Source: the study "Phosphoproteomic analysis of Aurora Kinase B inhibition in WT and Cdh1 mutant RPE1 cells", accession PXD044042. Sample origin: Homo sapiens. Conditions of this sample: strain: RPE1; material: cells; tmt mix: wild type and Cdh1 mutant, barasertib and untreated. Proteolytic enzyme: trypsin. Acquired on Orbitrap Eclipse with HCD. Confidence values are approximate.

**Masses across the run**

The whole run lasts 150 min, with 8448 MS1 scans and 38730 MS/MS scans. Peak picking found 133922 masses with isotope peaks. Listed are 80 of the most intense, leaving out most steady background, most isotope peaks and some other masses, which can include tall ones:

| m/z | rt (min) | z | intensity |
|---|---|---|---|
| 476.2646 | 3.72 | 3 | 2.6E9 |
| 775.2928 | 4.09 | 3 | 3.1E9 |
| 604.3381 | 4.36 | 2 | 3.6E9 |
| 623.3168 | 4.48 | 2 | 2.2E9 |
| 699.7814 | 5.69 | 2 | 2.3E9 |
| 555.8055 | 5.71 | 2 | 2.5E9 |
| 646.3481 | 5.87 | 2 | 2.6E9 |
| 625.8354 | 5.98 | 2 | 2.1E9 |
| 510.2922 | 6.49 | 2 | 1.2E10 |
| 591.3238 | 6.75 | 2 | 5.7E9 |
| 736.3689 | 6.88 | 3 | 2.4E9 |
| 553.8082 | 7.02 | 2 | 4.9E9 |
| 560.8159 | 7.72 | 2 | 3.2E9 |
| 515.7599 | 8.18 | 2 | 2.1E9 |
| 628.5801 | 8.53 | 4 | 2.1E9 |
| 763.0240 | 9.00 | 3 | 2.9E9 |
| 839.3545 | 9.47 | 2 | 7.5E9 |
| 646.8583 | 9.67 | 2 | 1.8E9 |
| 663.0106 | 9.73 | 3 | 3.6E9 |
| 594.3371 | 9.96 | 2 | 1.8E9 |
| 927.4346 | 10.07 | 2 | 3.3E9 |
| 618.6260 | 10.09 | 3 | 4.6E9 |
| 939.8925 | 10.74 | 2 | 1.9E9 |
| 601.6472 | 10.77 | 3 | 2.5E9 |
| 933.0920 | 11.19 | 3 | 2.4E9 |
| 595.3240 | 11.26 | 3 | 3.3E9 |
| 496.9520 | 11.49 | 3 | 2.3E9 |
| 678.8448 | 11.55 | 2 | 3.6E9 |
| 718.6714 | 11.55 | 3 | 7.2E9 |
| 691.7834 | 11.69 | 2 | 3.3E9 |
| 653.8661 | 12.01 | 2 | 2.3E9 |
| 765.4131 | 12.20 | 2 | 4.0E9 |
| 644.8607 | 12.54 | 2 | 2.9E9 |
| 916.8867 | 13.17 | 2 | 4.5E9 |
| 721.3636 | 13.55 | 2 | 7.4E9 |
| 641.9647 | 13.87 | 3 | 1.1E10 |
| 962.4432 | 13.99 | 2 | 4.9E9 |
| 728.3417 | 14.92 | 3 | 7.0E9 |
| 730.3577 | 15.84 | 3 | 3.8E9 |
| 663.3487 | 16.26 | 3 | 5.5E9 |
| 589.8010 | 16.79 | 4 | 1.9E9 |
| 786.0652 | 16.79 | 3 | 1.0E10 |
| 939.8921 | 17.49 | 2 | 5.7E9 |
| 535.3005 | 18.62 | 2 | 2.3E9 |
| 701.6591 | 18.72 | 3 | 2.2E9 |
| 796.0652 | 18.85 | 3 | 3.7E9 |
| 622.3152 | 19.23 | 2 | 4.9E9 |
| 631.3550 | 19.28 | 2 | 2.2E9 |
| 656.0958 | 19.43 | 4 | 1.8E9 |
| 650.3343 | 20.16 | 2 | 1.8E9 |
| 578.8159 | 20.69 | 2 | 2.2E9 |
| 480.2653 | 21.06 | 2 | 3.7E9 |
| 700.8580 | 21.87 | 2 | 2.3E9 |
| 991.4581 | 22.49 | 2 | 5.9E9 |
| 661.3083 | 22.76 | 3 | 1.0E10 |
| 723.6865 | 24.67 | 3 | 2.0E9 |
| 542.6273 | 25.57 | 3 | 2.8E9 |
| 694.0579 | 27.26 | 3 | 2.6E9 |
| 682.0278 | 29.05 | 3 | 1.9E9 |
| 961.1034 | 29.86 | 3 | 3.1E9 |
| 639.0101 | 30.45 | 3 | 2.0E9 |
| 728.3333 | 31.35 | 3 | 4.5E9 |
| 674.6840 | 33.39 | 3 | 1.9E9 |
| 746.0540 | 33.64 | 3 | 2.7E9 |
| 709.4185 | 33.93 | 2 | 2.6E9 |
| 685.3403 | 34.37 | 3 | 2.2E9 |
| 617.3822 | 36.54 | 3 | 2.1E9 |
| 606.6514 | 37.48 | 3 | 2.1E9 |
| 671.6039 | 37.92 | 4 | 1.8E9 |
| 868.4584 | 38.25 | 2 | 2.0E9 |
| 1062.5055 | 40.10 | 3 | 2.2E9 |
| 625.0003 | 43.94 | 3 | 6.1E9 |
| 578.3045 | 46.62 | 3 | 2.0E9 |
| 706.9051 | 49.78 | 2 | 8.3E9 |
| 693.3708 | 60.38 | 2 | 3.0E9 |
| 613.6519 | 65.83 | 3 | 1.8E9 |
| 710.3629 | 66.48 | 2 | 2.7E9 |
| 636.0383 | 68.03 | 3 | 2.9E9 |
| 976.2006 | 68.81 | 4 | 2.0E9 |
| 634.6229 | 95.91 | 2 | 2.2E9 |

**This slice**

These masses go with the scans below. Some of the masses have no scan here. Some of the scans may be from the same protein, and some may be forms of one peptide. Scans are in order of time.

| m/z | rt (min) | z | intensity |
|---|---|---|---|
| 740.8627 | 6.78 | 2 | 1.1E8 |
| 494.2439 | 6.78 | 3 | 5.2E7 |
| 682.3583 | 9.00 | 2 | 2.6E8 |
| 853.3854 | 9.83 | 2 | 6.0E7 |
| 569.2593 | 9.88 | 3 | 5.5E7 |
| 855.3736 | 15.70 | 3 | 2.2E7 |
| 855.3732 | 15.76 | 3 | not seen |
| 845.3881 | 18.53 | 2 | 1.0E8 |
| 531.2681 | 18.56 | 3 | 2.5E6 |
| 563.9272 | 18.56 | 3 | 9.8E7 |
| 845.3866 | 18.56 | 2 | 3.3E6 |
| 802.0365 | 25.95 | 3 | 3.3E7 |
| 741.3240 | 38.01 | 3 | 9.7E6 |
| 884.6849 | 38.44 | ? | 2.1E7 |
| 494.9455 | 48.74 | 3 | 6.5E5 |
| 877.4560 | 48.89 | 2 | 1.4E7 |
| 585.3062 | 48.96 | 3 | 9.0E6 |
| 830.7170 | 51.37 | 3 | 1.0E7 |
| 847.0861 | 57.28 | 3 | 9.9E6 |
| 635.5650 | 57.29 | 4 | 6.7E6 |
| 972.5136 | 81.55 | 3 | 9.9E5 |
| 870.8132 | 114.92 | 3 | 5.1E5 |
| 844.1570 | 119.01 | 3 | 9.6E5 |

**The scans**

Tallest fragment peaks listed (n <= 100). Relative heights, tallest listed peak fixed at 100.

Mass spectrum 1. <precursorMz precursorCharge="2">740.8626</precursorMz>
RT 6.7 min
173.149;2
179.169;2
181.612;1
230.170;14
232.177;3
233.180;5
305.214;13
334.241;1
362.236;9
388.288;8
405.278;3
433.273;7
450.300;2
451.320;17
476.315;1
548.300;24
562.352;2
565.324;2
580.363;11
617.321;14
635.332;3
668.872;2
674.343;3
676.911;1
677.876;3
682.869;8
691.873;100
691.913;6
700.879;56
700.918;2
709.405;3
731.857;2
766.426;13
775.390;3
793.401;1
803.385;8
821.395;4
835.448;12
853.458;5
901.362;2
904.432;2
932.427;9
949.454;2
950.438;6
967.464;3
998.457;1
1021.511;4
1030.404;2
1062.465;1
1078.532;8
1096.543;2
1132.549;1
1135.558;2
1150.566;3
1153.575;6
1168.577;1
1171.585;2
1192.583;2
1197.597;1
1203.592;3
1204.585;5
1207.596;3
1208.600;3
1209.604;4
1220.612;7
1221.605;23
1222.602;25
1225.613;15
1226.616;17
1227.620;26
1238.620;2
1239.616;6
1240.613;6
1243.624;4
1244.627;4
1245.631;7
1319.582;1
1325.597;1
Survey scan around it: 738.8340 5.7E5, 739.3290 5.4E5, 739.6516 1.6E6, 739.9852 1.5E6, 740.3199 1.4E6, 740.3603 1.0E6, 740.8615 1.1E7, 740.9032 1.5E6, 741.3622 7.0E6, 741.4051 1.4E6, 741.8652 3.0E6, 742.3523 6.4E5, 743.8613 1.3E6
Fragment annotation:
| m/z | ion |
|---|---|
| 451.320 | y1 |
| 580.363 | y2 |
| 709.405 | y3 |
| 766.426 | y4 |
| 362.236 | b1 |
| 433.273 | b2 |
| 548.300 | b3 |
| 901.362 | b6 |
| 1030.404 | b7 |
| 562.352 | y2-H2O |
| 835.448 | y5-H3PO4 |
| 1021.511 | y7-H3PO4 |
| 617.321 | b4-H3PO4 |
| 674.343 | b5-H3PO4 |
| 803.385 | b6-H3PO4 |
| 932.427 | b7-H3PO4 |
| 334.241 | a1 |
| 405.278 | a2 |
| 691.873 | parent-H3PO4^2 |
| 731.857 | parent-H2O^2 |
| 305.214 | tag ion |
Possible sequences:
1) (+304.21)-GADS(+79.97)GEEK(+304.21) - 99%

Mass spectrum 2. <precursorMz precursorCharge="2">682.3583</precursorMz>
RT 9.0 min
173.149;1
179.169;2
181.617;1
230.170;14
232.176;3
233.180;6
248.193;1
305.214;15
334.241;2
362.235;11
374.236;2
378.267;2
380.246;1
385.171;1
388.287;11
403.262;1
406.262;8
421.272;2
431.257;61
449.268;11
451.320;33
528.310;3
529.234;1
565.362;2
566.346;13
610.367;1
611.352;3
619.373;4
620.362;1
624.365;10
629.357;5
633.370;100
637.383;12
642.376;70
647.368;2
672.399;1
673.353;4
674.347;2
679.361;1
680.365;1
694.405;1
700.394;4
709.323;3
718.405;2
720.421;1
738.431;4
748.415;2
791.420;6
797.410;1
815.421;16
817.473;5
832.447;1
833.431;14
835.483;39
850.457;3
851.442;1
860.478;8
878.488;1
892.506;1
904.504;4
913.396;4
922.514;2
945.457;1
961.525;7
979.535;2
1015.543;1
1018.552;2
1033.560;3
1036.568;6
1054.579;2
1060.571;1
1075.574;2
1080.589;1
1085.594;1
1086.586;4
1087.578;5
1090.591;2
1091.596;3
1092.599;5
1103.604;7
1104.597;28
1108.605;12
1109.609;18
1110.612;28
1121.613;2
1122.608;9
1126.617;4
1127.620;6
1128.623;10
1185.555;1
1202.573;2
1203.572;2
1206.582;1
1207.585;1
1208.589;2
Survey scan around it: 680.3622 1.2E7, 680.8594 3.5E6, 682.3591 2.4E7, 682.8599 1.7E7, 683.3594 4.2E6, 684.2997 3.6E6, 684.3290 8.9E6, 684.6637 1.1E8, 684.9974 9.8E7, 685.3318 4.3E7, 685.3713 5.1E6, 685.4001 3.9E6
Fragment annotation:
| m/z | ion |
|---|---|
| 451.320 | y1 |
| 566.346 | y2 |
| 637.383 | y3 |
| 738.431 | y4 |
| 835.483 | y5 |
| 362.235 | b1 |
| 529.234 | b2 |
| 913.396 | b6 |
| 619.373 | y3-H2O |
| 620.362 | y3-NH3 |
| 720.421 | y4-H2O |
| 817.473 | y5-H2O |
| 904.504 | y6-H3PO4 |
| 431.257 | b2-H3PO4 |
| 528.310 | b3-H3PO4 |
| 629.357 | b4-H3PO4 |
| 709.323 | b4-H2O |
| 700.394 | b5-H3PO4 |
| 815.421 | b6-H3PO4 |
| 334.241 | a1 |
| 633.370 | parent-H3PO4^2 |
| 673.353 | parent-H2O^2 |
| 385.171 | internal PTAD |
| 305.214 | tag ion |
Possible sequences:
1) (+304.21)-GS(+79.97)PTADK(+304.21) - 99%

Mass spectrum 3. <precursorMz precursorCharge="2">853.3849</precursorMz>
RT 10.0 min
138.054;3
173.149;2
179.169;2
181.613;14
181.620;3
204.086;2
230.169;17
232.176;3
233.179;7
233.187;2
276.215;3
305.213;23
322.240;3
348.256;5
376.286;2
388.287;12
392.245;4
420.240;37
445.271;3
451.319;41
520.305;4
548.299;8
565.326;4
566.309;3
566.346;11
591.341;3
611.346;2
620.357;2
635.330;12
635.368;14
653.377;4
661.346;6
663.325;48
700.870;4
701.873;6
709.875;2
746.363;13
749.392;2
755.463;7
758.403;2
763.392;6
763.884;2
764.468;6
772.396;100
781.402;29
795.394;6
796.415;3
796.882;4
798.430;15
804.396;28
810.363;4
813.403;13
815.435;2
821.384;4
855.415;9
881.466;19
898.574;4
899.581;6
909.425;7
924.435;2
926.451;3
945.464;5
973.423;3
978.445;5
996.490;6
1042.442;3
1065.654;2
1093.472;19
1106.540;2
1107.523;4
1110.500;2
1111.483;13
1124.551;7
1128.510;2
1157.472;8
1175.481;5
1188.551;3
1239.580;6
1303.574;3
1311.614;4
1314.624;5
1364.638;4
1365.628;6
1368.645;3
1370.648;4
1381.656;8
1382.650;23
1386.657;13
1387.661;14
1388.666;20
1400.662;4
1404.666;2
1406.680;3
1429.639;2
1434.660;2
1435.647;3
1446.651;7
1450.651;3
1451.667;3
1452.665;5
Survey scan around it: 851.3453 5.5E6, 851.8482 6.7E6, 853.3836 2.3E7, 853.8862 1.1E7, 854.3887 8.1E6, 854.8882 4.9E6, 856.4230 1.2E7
Fragment annotation:
| m/z | ion |
|---|---|
| 451.319 | y1 |
| 566.346 | y2 |
| 420.240 | b1 |
| 548.299 | b2 |
| 663.325 | b3 |
| 810.363 | b4 |
| 973.423 | b5 |
| 635.368 | y3-H3PO4 |
| 798.430 | y4-H3PO4 |
| 945.464 | y5-H3PO4 |
| 1188.551 | y7-H3PO4 |
| 746.363 | b4-CH4SO |
| 909.425 | b5-CH4SO |
| 1042.442 | b6-H3PO4 |
| 1157.472 | b7-H3PO4 |
| 392.245 | a1 |
| 520.305 | a2 |
| 635.330 | a3 |
| 804.396 | parent-H3PO4^2 |
| 821.384 | parent-CH4SO^2 |
| 305.213 | tag ion |
Possible sequences:
1) (+304.21)-DQDM(+15.99)YS(+79.97)DK(+304.21) - 99%

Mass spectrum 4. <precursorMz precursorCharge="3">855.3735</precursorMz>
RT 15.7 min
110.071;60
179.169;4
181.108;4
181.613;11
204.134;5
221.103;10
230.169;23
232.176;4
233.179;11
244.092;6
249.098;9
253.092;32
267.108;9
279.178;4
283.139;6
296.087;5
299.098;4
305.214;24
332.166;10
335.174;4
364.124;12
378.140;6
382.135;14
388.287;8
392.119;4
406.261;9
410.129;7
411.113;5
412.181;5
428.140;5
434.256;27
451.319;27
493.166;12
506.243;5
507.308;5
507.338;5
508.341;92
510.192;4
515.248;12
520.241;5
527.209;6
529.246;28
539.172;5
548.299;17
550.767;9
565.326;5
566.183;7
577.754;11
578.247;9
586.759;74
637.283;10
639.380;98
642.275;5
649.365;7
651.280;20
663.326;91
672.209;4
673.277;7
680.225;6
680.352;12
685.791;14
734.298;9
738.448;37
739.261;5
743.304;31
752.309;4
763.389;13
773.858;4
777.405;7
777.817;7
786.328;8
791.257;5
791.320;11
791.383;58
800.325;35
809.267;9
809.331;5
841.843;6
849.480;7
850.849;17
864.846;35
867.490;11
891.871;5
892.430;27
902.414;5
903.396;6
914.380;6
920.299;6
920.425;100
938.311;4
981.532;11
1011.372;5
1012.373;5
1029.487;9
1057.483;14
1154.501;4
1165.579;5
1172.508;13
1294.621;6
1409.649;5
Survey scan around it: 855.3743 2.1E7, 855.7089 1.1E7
Fragment annotation:
| m/z | ion |
|---|---|
| 451.319 | y1 |
| 508.341 | y2 |
| 639.380 | y3 |
| 738.448 | y4 |
| 867.490 | y5 |
| 981.532 | y6 |
| 434.256 | b1 |
| 548.299 | b2 |
| 663.326 | b3 |
| 791.383 | b4 |
| 920.425 | b5 |
| 1057.483 | b6 |
| 529.246 | b6^2 |
| 1172.508 | b7 |
| 586.759 | b7^2 |
| 651.280 | b8^2 |
| 849.480 | y5-H2O |
| 1165.579 | y8-H3PO4 |
| 1294.621 | y9-H3PO4 |
| 1409.649 | y10-H3PO4 |
| 773.858 | y11-H3PO4^2 |
| 902.414 | b5-H2O |
| 903.396 | b5-NH3 |
| 520.241 | b6-H2O^2 |
| 1154.501 | b7-H2O |
| 577.754 | b7-H2O^2 |
| 578.247 | b7-NH3^2 |
| 642.275 | b8-H2O^2 |
| 685.791 | b9-H3PO4^2 |
| 743.304 | b10-H3PO4^2 |
| 800.325 | b11-H3PO4^2 |
| 864.846 | b12-H3PO4^2 |
| 914.380 | b13-H3PO4^2 |
| 406.261 | a1 |
| 763.389 | a4 |
| 892.430 | a5 |
| 1029.487 | a6 |
| 244.092 | internal DQ |
| 249.098 | internal EH-H2O |
| 253.092 | internal HD |
| 267.108 | internal EH |
| 364.124 | internal EHD-H2O |
| 382.135 | internal EHD |
| 510.192 | internal DQEH |
| 110.071 | H immonium |
| 305.214 | tag ion |
Possible sequences:
1) (+304.21)-ENDQEHDES(+79.97)DNEVMGK(+304.21) - 99%

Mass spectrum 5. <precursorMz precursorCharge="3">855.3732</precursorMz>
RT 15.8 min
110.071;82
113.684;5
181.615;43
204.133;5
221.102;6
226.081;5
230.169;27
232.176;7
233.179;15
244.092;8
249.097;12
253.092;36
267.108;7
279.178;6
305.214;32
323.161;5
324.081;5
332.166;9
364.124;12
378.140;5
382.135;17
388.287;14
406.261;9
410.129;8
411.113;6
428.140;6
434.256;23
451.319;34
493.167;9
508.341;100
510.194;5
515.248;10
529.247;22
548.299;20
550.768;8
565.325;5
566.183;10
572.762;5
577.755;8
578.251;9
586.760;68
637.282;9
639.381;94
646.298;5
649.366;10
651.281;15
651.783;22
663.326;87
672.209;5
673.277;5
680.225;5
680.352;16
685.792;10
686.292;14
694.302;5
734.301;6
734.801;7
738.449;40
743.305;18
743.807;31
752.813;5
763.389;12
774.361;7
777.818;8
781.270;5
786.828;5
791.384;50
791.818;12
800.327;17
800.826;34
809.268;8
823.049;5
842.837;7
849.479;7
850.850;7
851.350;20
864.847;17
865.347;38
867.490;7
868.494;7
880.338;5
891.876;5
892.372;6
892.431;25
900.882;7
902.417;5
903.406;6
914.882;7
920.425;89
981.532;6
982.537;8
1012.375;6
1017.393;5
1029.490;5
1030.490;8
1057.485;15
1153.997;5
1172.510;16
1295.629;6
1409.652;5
The same precursor as scan 4 and at about the same time. The peaks in common include scan 4's b7^2, b8^2, y1, y2, y3, y4, y5 and y6.
Fragment annotation:
| m/z | ion |
|---|---|
| 451.319 | y1 |
| 508.341 | y2 |
| 639.381 | y3 |
| 738.449 | y4 |
| 867.490 | y5 |
| 981.532 | y6 |
| 434.256 | b1 |
| 548.299 | b2 |
| 663.326 | b3 |
| 791.384 | b4 |
| 920.425 | b5 |
| 1057.485 | b6 |
| 529.247 | b6^2 |
| 1172.510 | b7 |
| 586.760 | b7^2 |
| 651.281 | b8^2 |
| 849.479 | y5-H2O |
| 1409.652 | y10-H3PO4 |
| 646.298 | b3-NH3 |
| 774.361 | b4-NH3 |
| 902.417 | b5-H2O |
| 903.406 | b5-NH3 |
| 577.755 | b7-H2O^2 |
| 578.251 | b7-NH3^2 |
| 685.792 | b9-H3PO4^2 |
| 743.305 | b10-H3PO4^2 |
| 800.327 | b11-H3PO4^2 |
| 864.847 | b12-H3PO4^2 |
| 406.261 | a1 |
| 763.389 | a4 |
| 892.431 | a5 |
| 1029.490 | a6 |
| 244.092 | internal DQ |
| 249.097 | internal EH-H2O |
| 253.092 | internal HD |
| 267.108 | internal EH |
| 364.124 | internal EHD-H2O |
| 382.135 | internal EHD |
| 510.194 | internal DQEH |
| 110.071 | H immonium |
| 305.214 | tag ion |
| 651.783 | b8^2 13C |
| 686.292 | b9-H3PO4^2 13C |
| 743.807 | b10-H3PO4^2 13C |
| 868.494 | y5 13C |
Possible sequences:
1) (+304.21)-ENDQEHDES(+79.97)DNEVMGK(+304.21) - 99%

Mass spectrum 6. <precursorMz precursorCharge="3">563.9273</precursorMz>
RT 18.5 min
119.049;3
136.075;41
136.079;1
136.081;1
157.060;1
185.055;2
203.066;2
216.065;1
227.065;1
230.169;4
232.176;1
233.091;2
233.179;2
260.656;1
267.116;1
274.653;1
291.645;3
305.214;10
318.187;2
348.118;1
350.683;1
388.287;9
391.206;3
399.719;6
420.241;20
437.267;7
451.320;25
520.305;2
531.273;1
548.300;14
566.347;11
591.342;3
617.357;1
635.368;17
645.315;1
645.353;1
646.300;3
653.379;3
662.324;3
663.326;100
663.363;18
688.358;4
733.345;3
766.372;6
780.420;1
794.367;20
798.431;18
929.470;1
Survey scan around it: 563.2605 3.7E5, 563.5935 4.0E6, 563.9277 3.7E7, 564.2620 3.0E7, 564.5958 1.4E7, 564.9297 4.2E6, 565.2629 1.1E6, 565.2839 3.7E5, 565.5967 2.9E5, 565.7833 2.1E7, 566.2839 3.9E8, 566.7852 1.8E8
Compared with scan 3, the neutral mass is about 16.00 Da lighter. Recurring here: scan 3's b1, b2, b3, y1 and y2. Moved by the same mass: scan 3's b4 to 794.367.
Fragment annotation:
| m/z | ion |
|---|---|
| 451.320 | y1 |
| 566.347 | y2 |
| 733.345 | y3 |
| 420.241 | b1 |
| 548.300 | b2 |
| 663.326 | b3 |
| 794.367 | b4 |
| 635.368 | y3-H3PO4 |
| 318.187 | y3-H3PO4^2 |
| 798.431 | y4-H3PO4 |
| 399.719 | y4-H3PO4^2 |
| 929.470 | y5-H3PO4 |
| 645.315 | b3-H2O |
| 646.300 | b3-NH3 |
| 520.305 | a2 |
| 766.372 | a4 |
| 531.273 | parent-H3PO4^3 |
| 136.075 | Y immonium |
| 305.214 | tag ion |
Possible sequences:
1) (+304.21)-DQDMYS(+79.97)DK(+304.21) - 99%

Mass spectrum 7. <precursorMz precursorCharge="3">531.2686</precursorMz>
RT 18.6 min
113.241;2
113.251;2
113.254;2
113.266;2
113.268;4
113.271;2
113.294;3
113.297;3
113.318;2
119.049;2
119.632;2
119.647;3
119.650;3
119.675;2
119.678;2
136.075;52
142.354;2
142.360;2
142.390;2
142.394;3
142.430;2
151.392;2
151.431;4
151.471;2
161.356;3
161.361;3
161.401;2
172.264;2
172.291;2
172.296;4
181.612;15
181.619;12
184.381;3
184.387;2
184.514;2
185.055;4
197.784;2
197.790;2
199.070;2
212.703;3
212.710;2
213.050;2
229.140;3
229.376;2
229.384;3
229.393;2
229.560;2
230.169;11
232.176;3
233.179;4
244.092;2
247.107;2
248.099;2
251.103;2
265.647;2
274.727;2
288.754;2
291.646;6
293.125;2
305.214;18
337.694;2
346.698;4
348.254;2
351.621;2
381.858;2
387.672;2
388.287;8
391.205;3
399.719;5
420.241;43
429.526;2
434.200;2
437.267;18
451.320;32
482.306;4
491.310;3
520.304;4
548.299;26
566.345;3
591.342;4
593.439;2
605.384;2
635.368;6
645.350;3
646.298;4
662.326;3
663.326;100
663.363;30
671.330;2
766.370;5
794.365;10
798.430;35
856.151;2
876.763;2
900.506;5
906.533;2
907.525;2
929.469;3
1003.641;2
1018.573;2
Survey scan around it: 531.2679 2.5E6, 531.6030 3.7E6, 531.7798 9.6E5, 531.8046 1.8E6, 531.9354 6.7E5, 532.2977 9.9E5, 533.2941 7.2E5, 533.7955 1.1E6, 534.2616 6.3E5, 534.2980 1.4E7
Relative to scan 6, the neutral mass is about 97.98 Da lighter. The peaks in common include scan 6's b1, b2, b3, b4, y1 and y2. Shifted by that mass: that scan's y3 to 635.368.
Fragment annotation:
| m/z | ion |
|---|---|
| 451.320 | y1 |
| 566.345 | y2 |
| 635.368 | y3 |
| 798.430 | y4 |
| 399.719 | y4^2 |
| 929.469 | y5 |
| 420.241 | b1 |
| 548.299 | b2 |
| 663.326 | b3 |
| 794.365 | b4 |
| 391.205 | y4-NH3^2 |
| 646.298 | b3-NH3 |
| 520.304 | a2 |
| 766.370 | a4 |
| 185.055 | internal S(-18.01)D |
| 244.092 | internal QD |
| 136.075 | Y immonium |
| 305.214 | tag ion |
Possible sequences:
1) (+304.21)-DQDMYS(-18.01)DK(+304.21) - 90%

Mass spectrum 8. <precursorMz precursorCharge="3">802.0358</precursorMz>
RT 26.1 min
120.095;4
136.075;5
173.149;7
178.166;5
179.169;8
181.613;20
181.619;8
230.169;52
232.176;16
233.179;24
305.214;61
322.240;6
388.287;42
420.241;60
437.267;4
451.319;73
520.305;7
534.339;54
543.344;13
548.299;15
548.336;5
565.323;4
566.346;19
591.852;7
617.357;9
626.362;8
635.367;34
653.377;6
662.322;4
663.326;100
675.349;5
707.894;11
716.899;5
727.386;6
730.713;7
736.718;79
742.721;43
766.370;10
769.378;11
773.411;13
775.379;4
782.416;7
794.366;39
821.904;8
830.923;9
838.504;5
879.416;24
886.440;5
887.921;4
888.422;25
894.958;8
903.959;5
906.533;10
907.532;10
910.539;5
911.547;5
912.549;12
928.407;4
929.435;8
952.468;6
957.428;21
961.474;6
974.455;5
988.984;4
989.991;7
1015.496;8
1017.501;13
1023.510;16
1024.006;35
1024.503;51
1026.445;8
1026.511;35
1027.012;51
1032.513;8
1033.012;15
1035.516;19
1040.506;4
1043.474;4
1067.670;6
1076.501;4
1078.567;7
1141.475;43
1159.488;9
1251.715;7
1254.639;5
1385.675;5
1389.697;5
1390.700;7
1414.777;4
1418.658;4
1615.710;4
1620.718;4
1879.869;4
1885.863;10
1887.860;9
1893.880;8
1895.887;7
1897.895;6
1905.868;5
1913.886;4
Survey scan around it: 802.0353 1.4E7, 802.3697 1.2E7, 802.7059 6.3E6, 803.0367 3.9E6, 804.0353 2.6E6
Relative to scan 6, the neutral mass is about 714.33 Da heavier. The peaks in common include that scan's b1, b2, b3, b4, y1 and y2.
Fragment annotation:
| m/z | ion |
|---|---|
| 451.319 | y1 |
| 566.346 | y2 |
| 420.241 | b1 |
| 548.299 | b2 |
| 663.326 | b3 |
| 794.366 | b4 |
| 957.428 | b5 |
| 548.336 | y2-H2O |
| 635.367 | y3-H3PO4 |
| 1067.670 | y4-H3PO4 |
| 534.339 | y4-H3PO4^2 |
| 591.852 | y5-H3PO4^2 |
| 675.349 | y6-H3PO4^2 |
| 1026.445 | b6-H3PO4 |
| 1141.475 | b7-H3PO4 |
| 928.407 | b10-H3PO4^2 |
| 520.305 | a2 |
| 766.370 | a4 |
| 929.435 | a5 |
| 769.378 | parent-H3PO4^3 |
| 136.075 | Y immonium |
| 305.214 | tag ion |
Possible sequences:
1) (+304.21)-DQDMYS(+79.97)DK(+304.21)S(+79.97)DK(+304.21) - 99%

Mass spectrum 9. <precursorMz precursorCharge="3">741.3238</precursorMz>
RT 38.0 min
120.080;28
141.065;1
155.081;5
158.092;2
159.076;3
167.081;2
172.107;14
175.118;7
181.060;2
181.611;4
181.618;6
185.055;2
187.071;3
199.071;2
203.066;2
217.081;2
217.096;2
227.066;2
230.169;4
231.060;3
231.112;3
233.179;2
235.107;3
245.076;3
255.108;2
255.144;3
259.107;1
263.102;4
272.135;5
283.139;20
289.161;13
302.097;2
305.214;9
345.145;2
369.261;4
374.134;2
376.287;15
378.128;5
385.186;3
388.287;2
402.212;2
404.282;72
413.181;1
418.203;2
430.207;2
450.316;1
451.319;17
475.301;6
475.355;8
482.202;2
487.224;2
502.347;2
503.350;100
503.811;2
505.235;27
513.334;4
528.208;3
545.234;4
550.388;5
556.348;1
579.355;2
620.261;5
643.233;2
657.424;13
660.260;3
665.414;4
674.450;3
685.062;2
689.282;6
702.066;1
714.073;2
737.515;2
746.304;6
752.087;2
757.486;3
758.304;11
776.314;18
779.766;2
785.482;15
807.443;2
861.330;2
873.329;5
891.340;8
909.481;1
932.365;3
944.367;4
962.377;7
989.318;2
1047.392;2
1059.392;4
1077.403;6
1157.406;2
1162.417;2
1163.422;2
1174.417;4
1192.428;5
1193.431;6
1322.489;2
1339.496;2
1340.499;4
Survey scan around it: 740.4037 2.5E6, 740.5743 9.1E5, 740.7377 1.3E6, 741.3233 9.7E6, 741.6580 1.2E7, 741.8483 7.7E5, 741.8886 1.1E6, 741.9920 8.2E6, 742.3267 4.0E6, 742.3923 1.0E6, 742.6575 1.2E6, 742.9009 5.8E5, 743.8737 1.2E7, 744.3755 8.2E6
Fragment annotation:
| m/z | ion |
|---|---|
| 175.118 | y1 |
| 289.161 | y2 |
| 418.203 | y3 |
| 505.235 | y4 |
| 620.261 | y5 |
| 989.318 | y8 |
| 404.282 | b1 |
| 503.350 | b2 |
| 657.424 | b4 |
| 785.482 | b5 |
| 158.092 | y1-NH3 |
| 272.135 | y2-NH3 |
| 487.224 | y4-H2O |
| 689.282 | y6-H3PO4 |
| 345.145 | y6-H3PO4^2 |
| 776.314 | y7-H3PO4 |
| 891.340 | y8-H3PO4 |
| 962.377 | y9-H3PO4 |
| 1077.403 | y10-H3PO4 |
| 1192.428 | y11-H3PO4 |
| 1339.496 | y12-H3PO4 |
| 376.287 | a1 |
| 475.355 | a2 |
| 757.486 | a5 |
| 155.081 | internal PG |
| 159.076 | internal DA-CO |
| 185.055 | internal DS-H2O |
| 187.071 | internal DA |
| 199.071 | internal SE-H2O |
| 203.066 | internal DS |
| 217.081 | internal SE |
| 231.060 | internal DD |
| 235.107 | internal FD-CO |
| 263.102 | internal FD |
| 283.139 | internal PGQ |
| 302.097 | internal DDA |
| 378.128 | internal FDD |
| 430.207 | internal PGQF |
| 545.234 | internal PGQFD |
| 660.260 | internal PGQFDD |
| 120.080 | F immonium |
| 305.214 | tag ion |
| 1193.431 | y11-H3PO4 13C |
Possible sequences:
1) (+304.21)-VVPGQFDDADSS(+79.97)DSENR - 90%
2) (+304.21)-VVPGQFDDADS(+79.97)SDSENR - 5%
The fragments leave the site open.

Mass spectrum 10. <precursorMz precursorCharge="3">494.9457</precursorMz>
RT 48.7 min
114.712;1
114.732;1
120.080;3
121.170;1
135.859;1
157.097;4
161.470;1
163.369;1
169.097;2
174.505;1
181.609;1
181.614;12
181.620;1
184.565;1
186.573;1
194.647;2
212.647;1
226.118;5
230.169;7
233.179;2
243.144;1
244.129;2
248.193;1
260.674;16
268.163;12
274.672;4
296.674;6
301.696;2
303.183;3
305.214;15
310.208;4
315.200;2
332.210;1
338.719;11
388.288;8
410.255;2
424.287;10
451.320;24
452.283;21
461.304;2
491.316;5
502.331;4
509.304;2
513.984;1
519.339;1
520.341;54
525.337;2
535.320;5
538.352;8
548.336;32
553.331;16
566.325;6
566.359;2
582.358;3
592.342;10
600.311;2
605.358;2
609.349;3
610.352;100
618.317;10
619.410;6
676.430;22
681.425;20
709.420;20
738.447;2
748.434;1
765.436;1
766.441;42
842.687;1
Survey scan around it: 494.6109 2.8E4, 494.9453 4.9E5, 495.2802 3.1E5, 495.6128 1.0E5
Fragment annotation:
| m/z | ion |
|---|---|
| 451.320 | y1 |
| 618.317 | y2 |
| 452.283 | b1 |
| 553.331 | b2 |
| 610.352 | b3 |
| 709.420 | b4 |
| 766.441 | b5 |
| 520.341 | y2-H3PO4 |
| 600.311 | y2-H2O |
| 260.674 | y2-H3PO4^2 |
| 619.410 | y3-H3PO4 |
| 310.208 | y3-H3PO4^2 |
| 676.430 | y4-H3PO4 |
| 338.719 | y4-H3PO4^2 |
| 535.320 | b2-H2O |
| 592.342 | b3-H2O |
| 748.434 | b5-H2O |
| 424.287 | a1 |
| 525.337 | a2 |
| 582.358 | a3 |
| 681.425 | a4 |
| 738.447 | a5 |
| 157.097 | internal GV |
| 120.080 | F immonium |
| 305.214 | tag ion |
Possible sequences:
1) (+304.21)-FTGVGVS(+79.97)K(+304.21) - 99%

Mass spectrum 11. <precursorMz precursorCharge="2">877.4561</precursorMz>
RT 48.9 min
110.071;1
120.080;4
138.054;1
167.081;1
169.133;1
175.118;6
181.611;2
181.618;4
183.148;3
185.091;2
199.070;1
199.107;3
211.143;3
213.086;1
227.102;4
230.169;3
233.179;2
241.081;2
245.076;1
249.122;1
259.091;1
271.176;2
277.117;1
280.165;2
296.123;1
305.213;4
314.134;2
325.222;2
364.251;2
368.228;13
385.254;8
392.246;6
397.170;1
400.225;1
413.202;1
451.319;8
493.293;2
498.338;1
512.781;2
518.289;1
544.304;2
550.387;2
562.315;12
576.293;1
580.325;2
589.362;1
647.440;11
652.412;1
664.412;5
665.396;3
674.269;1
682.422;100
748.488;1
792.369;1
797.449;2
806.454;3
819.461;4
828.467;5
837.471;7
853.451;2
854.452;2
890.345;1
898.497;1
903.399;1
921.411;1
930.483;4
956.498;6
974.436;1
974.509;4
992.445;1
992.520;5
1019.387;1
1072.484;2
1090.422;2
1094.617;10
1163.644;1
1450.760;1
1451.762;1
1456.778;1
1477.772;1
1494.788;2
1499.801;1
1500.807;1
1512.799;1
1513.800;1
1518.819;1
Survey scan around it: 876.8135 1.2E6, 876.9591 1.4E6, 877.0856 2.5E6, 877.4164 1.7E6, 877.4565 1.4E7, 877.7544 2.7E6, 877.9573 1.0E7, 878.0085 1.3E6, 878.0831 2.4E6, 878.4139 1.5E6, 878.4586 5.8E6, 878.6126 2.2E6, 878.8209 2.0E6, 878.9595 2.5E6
Fragment annotation:
| m/z | ion |
|---|---|
| 175.118 | y1 |
| 385.254 | y3 |
| 498.338 | y4 |
| 682.422 | y6 |
| 797.449 | y7 |
| 898.497 | y8 |
| 1094.617 | y10 |
| 392.246 | b1 |
| 493.293 | b2 |
| 1072.484 | b7 |
| 271.176 | y2-NH3 |
| 368.228 | y3-NH3 |
| 664.412 | y6-H2O |
| 665.396 | y6-NH3 |
| 1163.644 | y11-H3PO4 |
| 562.315 | b3-H3PO4 |
| 974.509 | b7-H3PO4 |
| 364.251 | a1 |
| 828.467 | parent-H3PO4^2 |
| 167.081 | internal PS-H2O |
| 183.148 | internal IP-CO |
| 185.091 | internal PS |
| 211.143 | internal IP |
| 213.086 | internal DP |
| 296.123 | internal TDP-H2O |
| 314.134 | internal TDP |
| 413.202 | internal PVTD |
| 305.213 | tag ion |
Possible sequences:
1) (+304.21)-STS(+79.97)PVTDPSIPIR - 99%

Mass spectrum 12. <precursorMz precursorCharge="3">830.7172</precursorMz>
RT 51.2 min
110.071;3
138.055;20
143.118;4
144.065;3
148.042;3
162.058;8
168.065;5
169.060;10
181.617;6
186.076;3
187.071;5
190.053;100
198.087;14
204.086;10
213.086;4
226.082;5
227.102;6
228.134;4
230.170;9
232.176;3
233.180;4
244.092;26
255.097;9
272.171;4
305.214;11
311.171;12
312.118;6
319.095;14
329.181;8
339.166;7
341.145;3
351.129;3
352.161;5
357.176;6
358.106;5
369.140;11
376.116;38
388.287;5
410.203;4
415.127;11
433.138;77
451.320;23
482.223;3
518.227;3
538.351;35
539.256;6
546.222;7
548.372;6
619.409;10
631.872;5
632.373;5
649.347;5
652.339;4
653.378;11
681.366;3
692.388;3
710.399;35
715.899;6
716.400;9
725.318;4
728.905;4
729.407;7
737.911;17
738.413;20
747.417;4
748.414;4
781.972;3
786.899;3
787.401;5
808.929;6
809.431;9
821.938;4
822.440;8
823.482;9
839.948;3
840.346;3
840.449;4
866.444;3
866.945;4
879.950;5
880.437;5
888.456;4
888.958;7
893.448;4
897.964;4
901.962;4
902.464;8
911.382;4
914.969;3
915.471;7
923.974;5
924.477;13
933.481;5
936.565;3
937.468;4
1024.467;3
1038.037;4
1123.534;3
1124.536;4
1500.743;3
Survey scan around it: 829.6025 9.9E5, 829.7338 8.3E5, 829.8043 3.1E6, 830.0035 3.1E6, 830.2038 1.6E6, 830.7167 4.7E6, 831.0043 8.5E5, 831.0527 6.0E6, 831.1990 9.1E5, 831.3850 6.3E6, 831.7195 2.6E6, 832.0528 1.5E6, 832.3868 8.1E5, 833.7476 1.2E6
Fragment annotation:
| m/z | ion |
|---|---|
| 451.320 | y1 |
| 538.351 | y2 |
| 653.378 | y3 |
| 710.399 | y4 |
| 823.482 | y5 |
| 936.565 | y6 |
| 786.899 | y11^2 |
| 190.053 | b1 |
| 319.095 | b2 |
| 376.116 | b3 |
| 433.138 | b4 |
| 546.222 | b5 |
| 692.388 | y4-H2O |
| 631.872 | y9-H3PO4^2 |
| 737.911 | y11-H3PO4^2 |
| 888.456 | y14-H3PO4^2 |
| 923.974 | y15-H3PO4^2 |
| 255.097 | b2-CH4SO |
| 312.118 | b3-CH4SO |
| 358.106 | b3-H2O |
| 369.140 | b4-CH4SO |
| 415.127 | b4-H2O |
| 482.223 | b5-CH4SO |
| 162.058 | a1 |
| 518.227 | a5 |
| 169.060 | internal EG-H2O |
| 187.071 | internal EG |
| 213.086 | internal PD |
| 226.082 | internal EGG-H2O |
| 227.102 | internal EP |
| 228.134 | internal GGL |
| 244.092 | internal EGG |
| 357.176 | internal EGGL |
| 305.214 | tag ion |
| 632.373 | y9-H3PO4^2 13C |
| 738.413 | y11-H3PO4^2 13C |
| 787.401 | y11^2 13C |
| 888.958 | y14-H3PO4^2 13C |
Possible sequences:
1) (+42.01)-M(+15.99)EGGLADGEPDRTS(+79.97)LLGDSK(+304.21) - 60%
2) (+42.01)-M(+15.99)EGGLADGEPDRT(+79.97)SLLGDSK(+304.21) - 35%
The fragments leave the site open.

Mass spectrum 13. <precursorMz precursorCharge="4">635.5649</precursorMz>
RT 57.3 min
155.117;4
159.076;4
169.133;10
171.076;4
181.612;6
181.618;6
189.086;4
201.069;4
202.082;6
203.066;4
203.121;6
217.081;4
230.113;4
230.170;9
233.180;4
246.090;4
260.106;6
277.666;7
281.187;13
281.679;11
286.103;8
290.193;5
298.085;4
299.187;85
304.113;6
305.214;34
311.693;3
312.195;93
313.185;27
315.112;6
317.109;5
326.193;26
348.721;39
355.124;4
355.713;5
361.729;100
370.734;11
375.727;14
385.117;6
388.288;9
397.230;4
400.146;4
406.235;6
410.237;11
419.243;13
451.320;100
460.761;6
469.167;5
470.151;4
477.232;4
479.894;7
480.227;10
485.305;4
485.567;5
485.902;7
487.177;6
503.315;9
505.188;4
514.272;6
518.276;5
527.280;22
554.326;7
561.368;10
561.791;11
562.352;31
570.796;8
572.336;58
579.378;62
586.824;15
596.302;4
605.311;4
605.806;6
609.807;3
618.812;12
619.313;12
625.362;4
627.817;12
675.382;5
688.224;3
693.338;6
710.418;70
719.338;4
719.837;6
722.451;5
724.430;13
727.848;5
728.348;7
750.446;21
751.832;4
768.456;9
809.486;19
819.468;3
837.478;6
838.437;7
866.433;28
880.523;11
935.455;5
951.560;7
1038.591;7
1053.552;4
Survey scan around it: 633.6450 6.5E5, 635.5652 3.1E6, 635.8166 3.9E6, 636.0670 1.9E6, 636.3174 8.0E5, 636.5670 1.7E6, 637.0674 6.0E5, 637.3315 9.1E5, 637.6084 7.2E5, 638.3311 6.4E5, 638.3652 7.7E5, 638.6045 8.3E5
Fragment annotation:
| m/z | ion |
|---|---|
| 451.320 | y1 |
| 579.378 | y2 |
| 290.193 | y2^2 |
| 710.418 | y3 |
| 355.713 | y3^2 |
| 809.486 | y4 |
| 880.523 | y5 |
| 951.560 | y6 |
| 1038.591 | y7 |
| 503.315 | b2 |
| 866.433 | b5 |
| 561.368 | y2-H2O |
| 562.352 | y2-NH3 |
| 281.679 | y2-NH3^2 |
| 485.305 | b2-H2O |
| 572.336 | b3-H3PO4 |
| 768.456 | b5-H3PO4 |
| 838.437 | a5 |
| 230.113 | internal SAA |
| 286.103 | internal STD-H2O |
| 304.113 | internal STD |
| 317.109 | internal DSN |
| 305.214 | tag ion |
Possible sequences:
1) (+304.21)-PTS(+79.97)PVSTDSNMSAAVMQK(+304.21) - 98%

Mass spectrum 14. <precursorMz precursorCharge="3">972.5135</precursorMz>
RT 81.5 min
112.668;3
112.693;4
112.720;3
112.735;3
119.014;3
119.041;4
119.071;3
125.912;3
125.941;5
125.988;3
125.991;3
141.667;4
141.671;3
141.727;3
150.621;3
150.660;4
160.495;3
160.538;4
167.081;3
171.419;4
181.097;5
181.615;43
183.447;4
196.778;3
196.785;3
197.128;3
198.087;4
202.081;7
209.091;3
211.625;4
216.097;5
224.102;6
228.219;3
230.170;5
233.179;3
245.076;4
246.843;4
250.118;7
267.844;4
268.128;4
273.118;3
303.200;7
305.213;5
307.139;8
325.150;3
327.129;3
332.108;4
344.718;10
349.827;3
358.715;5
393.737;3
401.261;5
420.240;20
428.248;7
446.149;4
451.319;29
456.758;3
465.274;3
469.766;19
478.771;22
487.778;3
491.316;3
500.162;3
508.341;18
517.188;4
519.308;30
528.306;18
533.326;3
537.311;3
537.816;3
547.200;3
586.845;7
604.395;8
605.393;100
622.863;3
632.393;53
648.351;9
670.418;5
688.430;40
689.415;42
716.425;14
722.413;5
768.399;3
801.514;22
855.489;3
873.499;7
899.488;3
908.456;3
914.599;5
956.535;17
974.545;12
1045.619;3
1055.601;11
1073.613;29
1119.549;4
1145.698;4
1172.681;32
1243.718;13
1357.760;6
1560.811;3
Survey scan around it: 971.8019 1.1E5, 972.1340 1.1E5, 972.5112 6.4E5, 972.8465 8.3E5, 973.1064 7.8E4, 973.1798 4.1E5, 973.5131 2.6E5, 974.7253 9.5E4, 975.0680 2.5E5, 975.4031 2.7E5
Fragment annotation:
| m/z | ion |
|---|---|
| 451.319 | y1 |
| 508.341 | y2 |
| 605.393 | y3 |
| 303.200 | y3^2 |
| 899.488 | y5 |
| 420.240 | b1 |
| 519.308 | b2 |
| 632.393 | b3 |
| 689.415 | b4 |
| 873.499 | b6 |
| 974.545 | b7 |
| 1073.613 | b8 |
| 1172.681 | b9 |
| 1243.718 | b10 |
| 1357.760 | b11 |
| 688.430 | y4-H3PO4 |
| 768.399 | y4-H2O |
| 344.718 | y4-H3PO4^2 |
| 801.514 | y5-H3PO4 |
| 401.261 | y5-H3PO4^2 |
| 914.599 | y6-H3PO4 |
| 855.489 | b6-H2O |
| 956.535 | b7-H2O |
| 1055.601 | b8-H2O |
| 491.316 | a2 |
| 604.395 | a3 |
| 1045.619 | a8 |
| 198.087 | internal SQ-H2O |
| 202.081 | internal NS |
| 216.097 | internal SQ |
| 245.076 | internal DE |
| 273.118 | internal ANS |
| 332.108 | internal SDE |
| 446.149 | internal NSDE |
| 305.213 | tag ion |
Possible sequences:
1) (+304.21)-DVLGPSTVVANSDESQLLT(+79.97)PGK(+304.21) - 99%

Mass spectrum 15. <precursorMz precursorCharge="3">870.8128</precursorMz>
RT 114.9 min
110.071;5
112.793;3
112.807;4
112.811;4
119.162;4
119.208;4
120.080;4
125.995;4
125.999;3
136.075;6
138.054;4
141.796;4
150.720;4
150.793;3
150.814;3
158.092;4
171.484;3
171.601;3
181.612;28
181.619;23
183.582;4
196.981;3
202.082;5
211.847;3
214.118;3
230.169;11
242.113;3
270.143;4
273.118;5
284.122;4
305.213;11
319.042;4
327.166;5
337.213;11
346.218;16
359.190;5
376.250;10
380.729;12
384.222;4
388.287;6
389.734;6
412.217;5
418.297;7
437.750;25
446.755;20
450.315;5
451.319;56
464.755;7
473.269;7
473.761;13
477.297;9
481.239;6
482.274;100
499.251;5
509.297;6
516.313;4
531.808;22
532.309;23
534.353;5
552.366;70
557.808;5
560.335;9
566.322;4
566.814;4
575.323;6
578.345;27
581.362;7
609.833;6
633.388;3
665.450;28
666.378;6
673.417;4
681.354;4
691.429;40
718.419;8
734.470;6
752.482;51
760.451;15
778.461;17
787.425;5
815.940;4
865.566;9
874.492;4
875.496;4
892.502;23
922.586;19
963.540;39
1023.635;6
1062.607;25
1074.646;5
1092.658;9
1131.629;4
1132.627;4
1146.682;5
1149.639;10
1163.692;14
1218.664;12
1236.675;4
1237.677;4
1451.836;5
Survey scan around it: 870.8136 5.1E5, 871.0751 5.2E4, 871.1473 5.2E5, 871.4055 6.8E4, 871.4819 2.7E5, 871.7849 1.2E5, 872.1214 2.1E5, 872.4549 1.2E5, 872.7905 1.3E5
Fragment annotation:
| m/z | ion |
|---|---|
| 451.319 | y1 |
| 552.366 | y2 |
| 665.450 | y3 |
| 752.482 | y4 |
| 865.566 | y5 |
| 922.586 | y6 |
| 1023.635 | y7 |
| 376.250 | b1 |
| 477.297 | b2 |
| 578.345 | b3 |
| 691.429 | b4 |
| 778.461 | b5 |
| 892.502 | b6 |
| 963.540 | b7 |
| 1062.607 | b8 |
| 1149.639 | b9 |
| 1236.675 | b10 |
| 534.353 | y2-H2O |
| 734.470 | y4-H2O |
| 1092.658 | y8-H3PO4 |
| 1163.692 | y9-H3PO4 |
| 560.335 | b3-H2O |
| 673.417 | b4-H2O |
| 760.451 | b5-H2O |
| 874.492 | b6-H2O |
| 1131.629 | b9-H2O |
| 1218.664 | b10-H2O |
| 202.082 | internal SN |
| 273.118 | internal SNA |
| 359.190 | internal SSLA |
| 305.213 | tag ion |
| 875.496 | b6-H2O 13C |
| 1132.627 | b9-H2O 13C |
| 1237.677 | b10 13C |
Possible sequences:
1) (+304.21)-ATTLSNAVSSLAS(+79.97)TGLSLTK(+304.21) - 70%
2) (+304.21)-ATTLSNAVSS(+79.97)LASTGLSLTK(+304.21) - 25%
The fragments leave the site open.

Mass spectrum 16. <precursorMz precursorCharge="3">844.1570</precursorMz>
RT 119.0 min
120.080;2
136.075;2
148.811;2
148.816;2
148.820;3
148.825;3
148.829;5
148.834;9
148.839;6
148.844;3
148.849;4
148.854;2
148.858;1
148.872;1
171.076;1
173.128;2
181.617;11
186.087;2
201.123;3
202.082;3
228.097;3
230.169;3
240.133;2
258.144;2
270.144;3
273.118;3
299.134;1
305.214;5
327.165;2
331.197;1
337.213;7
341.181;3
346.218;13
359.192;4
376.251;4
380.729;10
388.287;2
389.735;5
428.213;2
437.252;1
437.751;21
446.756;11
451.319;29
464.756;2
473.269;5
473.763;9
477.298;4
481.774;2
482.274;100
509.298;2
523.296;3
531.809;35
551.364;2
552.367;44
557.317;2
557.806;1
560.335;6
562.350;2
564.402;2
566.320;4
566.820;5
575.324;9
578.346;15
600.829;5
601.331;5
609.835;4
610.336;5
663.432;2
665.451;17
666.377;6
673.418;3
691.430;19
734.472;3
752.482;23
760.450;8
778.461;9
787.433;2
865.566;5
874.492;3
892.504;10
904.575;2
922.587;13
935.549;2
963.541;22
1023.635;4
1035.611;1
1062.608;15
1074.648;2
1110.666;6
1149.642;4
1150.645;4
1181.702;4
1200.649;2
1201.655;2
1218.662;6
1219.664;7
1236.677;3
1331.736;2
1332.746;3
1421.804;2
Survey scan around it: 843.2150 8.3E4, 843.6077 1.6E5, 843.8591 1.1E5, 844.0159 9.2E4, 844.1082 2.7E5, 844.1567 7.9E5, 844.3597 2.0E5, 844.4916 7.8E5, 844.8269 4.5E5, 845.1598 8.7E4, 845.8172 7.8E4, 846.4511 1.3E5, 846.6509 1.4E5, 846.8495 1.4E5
Fragment annotation:
| m/z | ion |
|---|---|
| 451.319 | y1 |
| 552.367 | y2 |
| 665.451 | y3 |
| 752.482 | y4 |
| 865.566 | y5 |
| 922.587 | y6 |
| 1023.635 | y7 |
| 1110.666 | y8 |
| 1181.702 | y9 |
| 376.251 | b1 |
| 477.298 | b2 |
| 578.346 | b3 |
| 691.430 | b4 |
| 778.461 | b5 |
| 892.504 | b6 |
| 963.541 | b7 |
| 1062.608 | b8 |
| 1149.642 | b9 |
| 1236.677 | b10 |
| 734.472 | y4-H2O |
| 904.575 | y6-H2O |
| 560.335 | b3-H2O |
| 673.418 | b4-H2O |
| 760.450 | b5-H2O |
| 874.492 | b6-H2O |
| 1218.662 | b10-H2O |
| 1331.736 | b11-H2O |
| 663.432 | a4 |
| 935.549 | a7 |
| 173.128 | internal LS-CO |
| 186.087 | internal NA |
| 201.123 | internal LS |
| 202.082 | internal SN |
| 240.133 | internal AVS-H2O |
| 258.144 | internal AVS |
| 273.118 | internal SNA |
| 359.192 | internal SSLA |
| 305.214 | tag ion |
| 1150.645 | b9 13C |
| 1219.664 | b10-H2O 13C |
| 1332.746 | b11-H2O 13C |
Possible sequences:
1) (+304.21)-ATTLSNAVSSLASTGLSLTK(+304.21) - 99%

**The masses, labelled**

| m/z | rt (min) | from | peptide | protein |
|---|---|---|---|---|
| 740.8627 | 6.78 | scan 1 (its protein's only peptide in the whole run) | (+304.21)-GADS(+79.97)GEEK(+304.21) | PBDC1 (rests on one peptide) |
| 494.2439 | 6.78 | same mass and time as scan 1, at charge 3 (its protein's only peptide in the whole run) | (+304.21)-GADS(+79.97)GEEK(+304.21) | PBDC1 (rests on one peptide) |
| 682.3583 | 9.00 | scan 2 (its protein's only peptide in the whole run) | (+304.21)-GS(+79.97)PTADK(+304.21) | DPF3 (or a close relative) (rests on one peptide) |
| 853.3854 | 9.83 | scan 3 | (+304.21)-DQDM(+15.99)YS(+79.97)DK(+304.21) | OSBPL8 |
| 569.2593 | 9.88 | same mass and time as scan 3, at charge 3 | (+304.21)-DQDM(+15.99)YS(+79.97)DK(+304.21) | OSBPL8 |
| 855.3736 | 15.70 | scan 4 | (+304.21)-ENDQEHDES(+79.97)DNEVMGK(+304.21) | OSBPL8 |
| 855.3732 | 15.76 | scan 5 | (+304.21)-ENDQEHDES(+79.97)DNEVMGK(+304.21) | OSBPL8 |
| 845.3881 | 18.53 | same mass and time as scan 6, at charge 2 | (+304.21)-DQDMYS(+79.97)DK(+304.21) | OSBPL8 |
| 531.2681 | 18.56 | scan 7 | (+304.21)-DQDMYS(-18.01)DK(+304.21) | OSBPL8 |
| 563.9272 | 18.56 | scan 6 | (+304.21)-DQDMYS(+79.97)DK(+304.21) | OSBPL8 |
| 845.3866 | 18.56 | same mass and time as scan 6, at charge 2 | (+304.21)-DQDMYS(+79.97)DK(+304.21) | OSBPL8 |
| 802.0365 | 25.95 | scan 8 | (+304.21)-DQDMYS(+79.97)DK(+304.21)S(+79.97)DK(+304.21) | OSBPL8 |
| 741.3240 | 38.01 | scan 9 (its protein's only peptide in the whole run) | (+304.21)-VVPGQFDDADSS(+79.97)DSENR (site uncertain) | RIOK1 (rests on one peptide) |
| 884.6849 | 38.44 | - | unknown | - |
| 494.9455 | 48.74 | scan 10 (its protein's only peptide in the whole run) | (+304.21)-FTGVGVS(+79.97)K(+304.21) | TLK2 (rests on one peptide) |
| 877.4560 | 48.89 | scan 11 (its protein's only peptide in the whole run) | (+304.21)-STS(+79.97)PVTDPSIPIR | ELF4 (rests on one peptide) |
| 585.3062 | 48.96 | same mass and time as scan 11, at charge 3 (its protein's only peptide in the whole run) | (+304.21)-STS(+79.97)PVTDPSIPIR | ELF4 (rests on one peptide) |
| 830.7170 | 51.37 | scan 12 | (+42.01)-M(+15.99)EGGLADGEPDRTS(+79.97)LLGDSK(+304.21) (site uncertain) | OSBPL8 |
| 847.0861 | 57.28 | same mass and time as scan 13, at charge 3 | (+304.21)-PTS(+79.97)PVSTDSNMSAAVMQK(+304.21) | ROBO1 |
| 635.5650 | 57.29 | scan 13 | (+304.21)-PTS(+79.97)PVSTDSNMSAAVMQK(+304.21) | ROBO1 |
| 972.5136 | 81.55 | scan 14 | (+304.21)-DVLGPSTVVANSDESQLLT(+79.97)PGK(+304.21) | OSBPL8 |
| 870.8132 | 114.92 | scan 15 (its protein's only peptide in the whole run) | (+304.21)-ATTLSNAVSSLAS(+79.97)TGLSLTK(+304.21) (site uncertain) | PICALM (rests on one peptide) |
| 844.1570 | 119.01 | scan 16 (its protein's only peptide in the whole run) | (+304.21)-ATTLSNAVSSLASTGLSLTK(+304.21) | PICALM (rests on one peptide) |

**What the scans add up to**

- Scans 3, 4, 5, 6, 7, 8, 12 and 14: 5 peptides of Oxysterol-binding protein-related protein 8 (OSBPL8, Q9BZF1). These scans cover residues 1-42 and 323-349 of its 889 residues.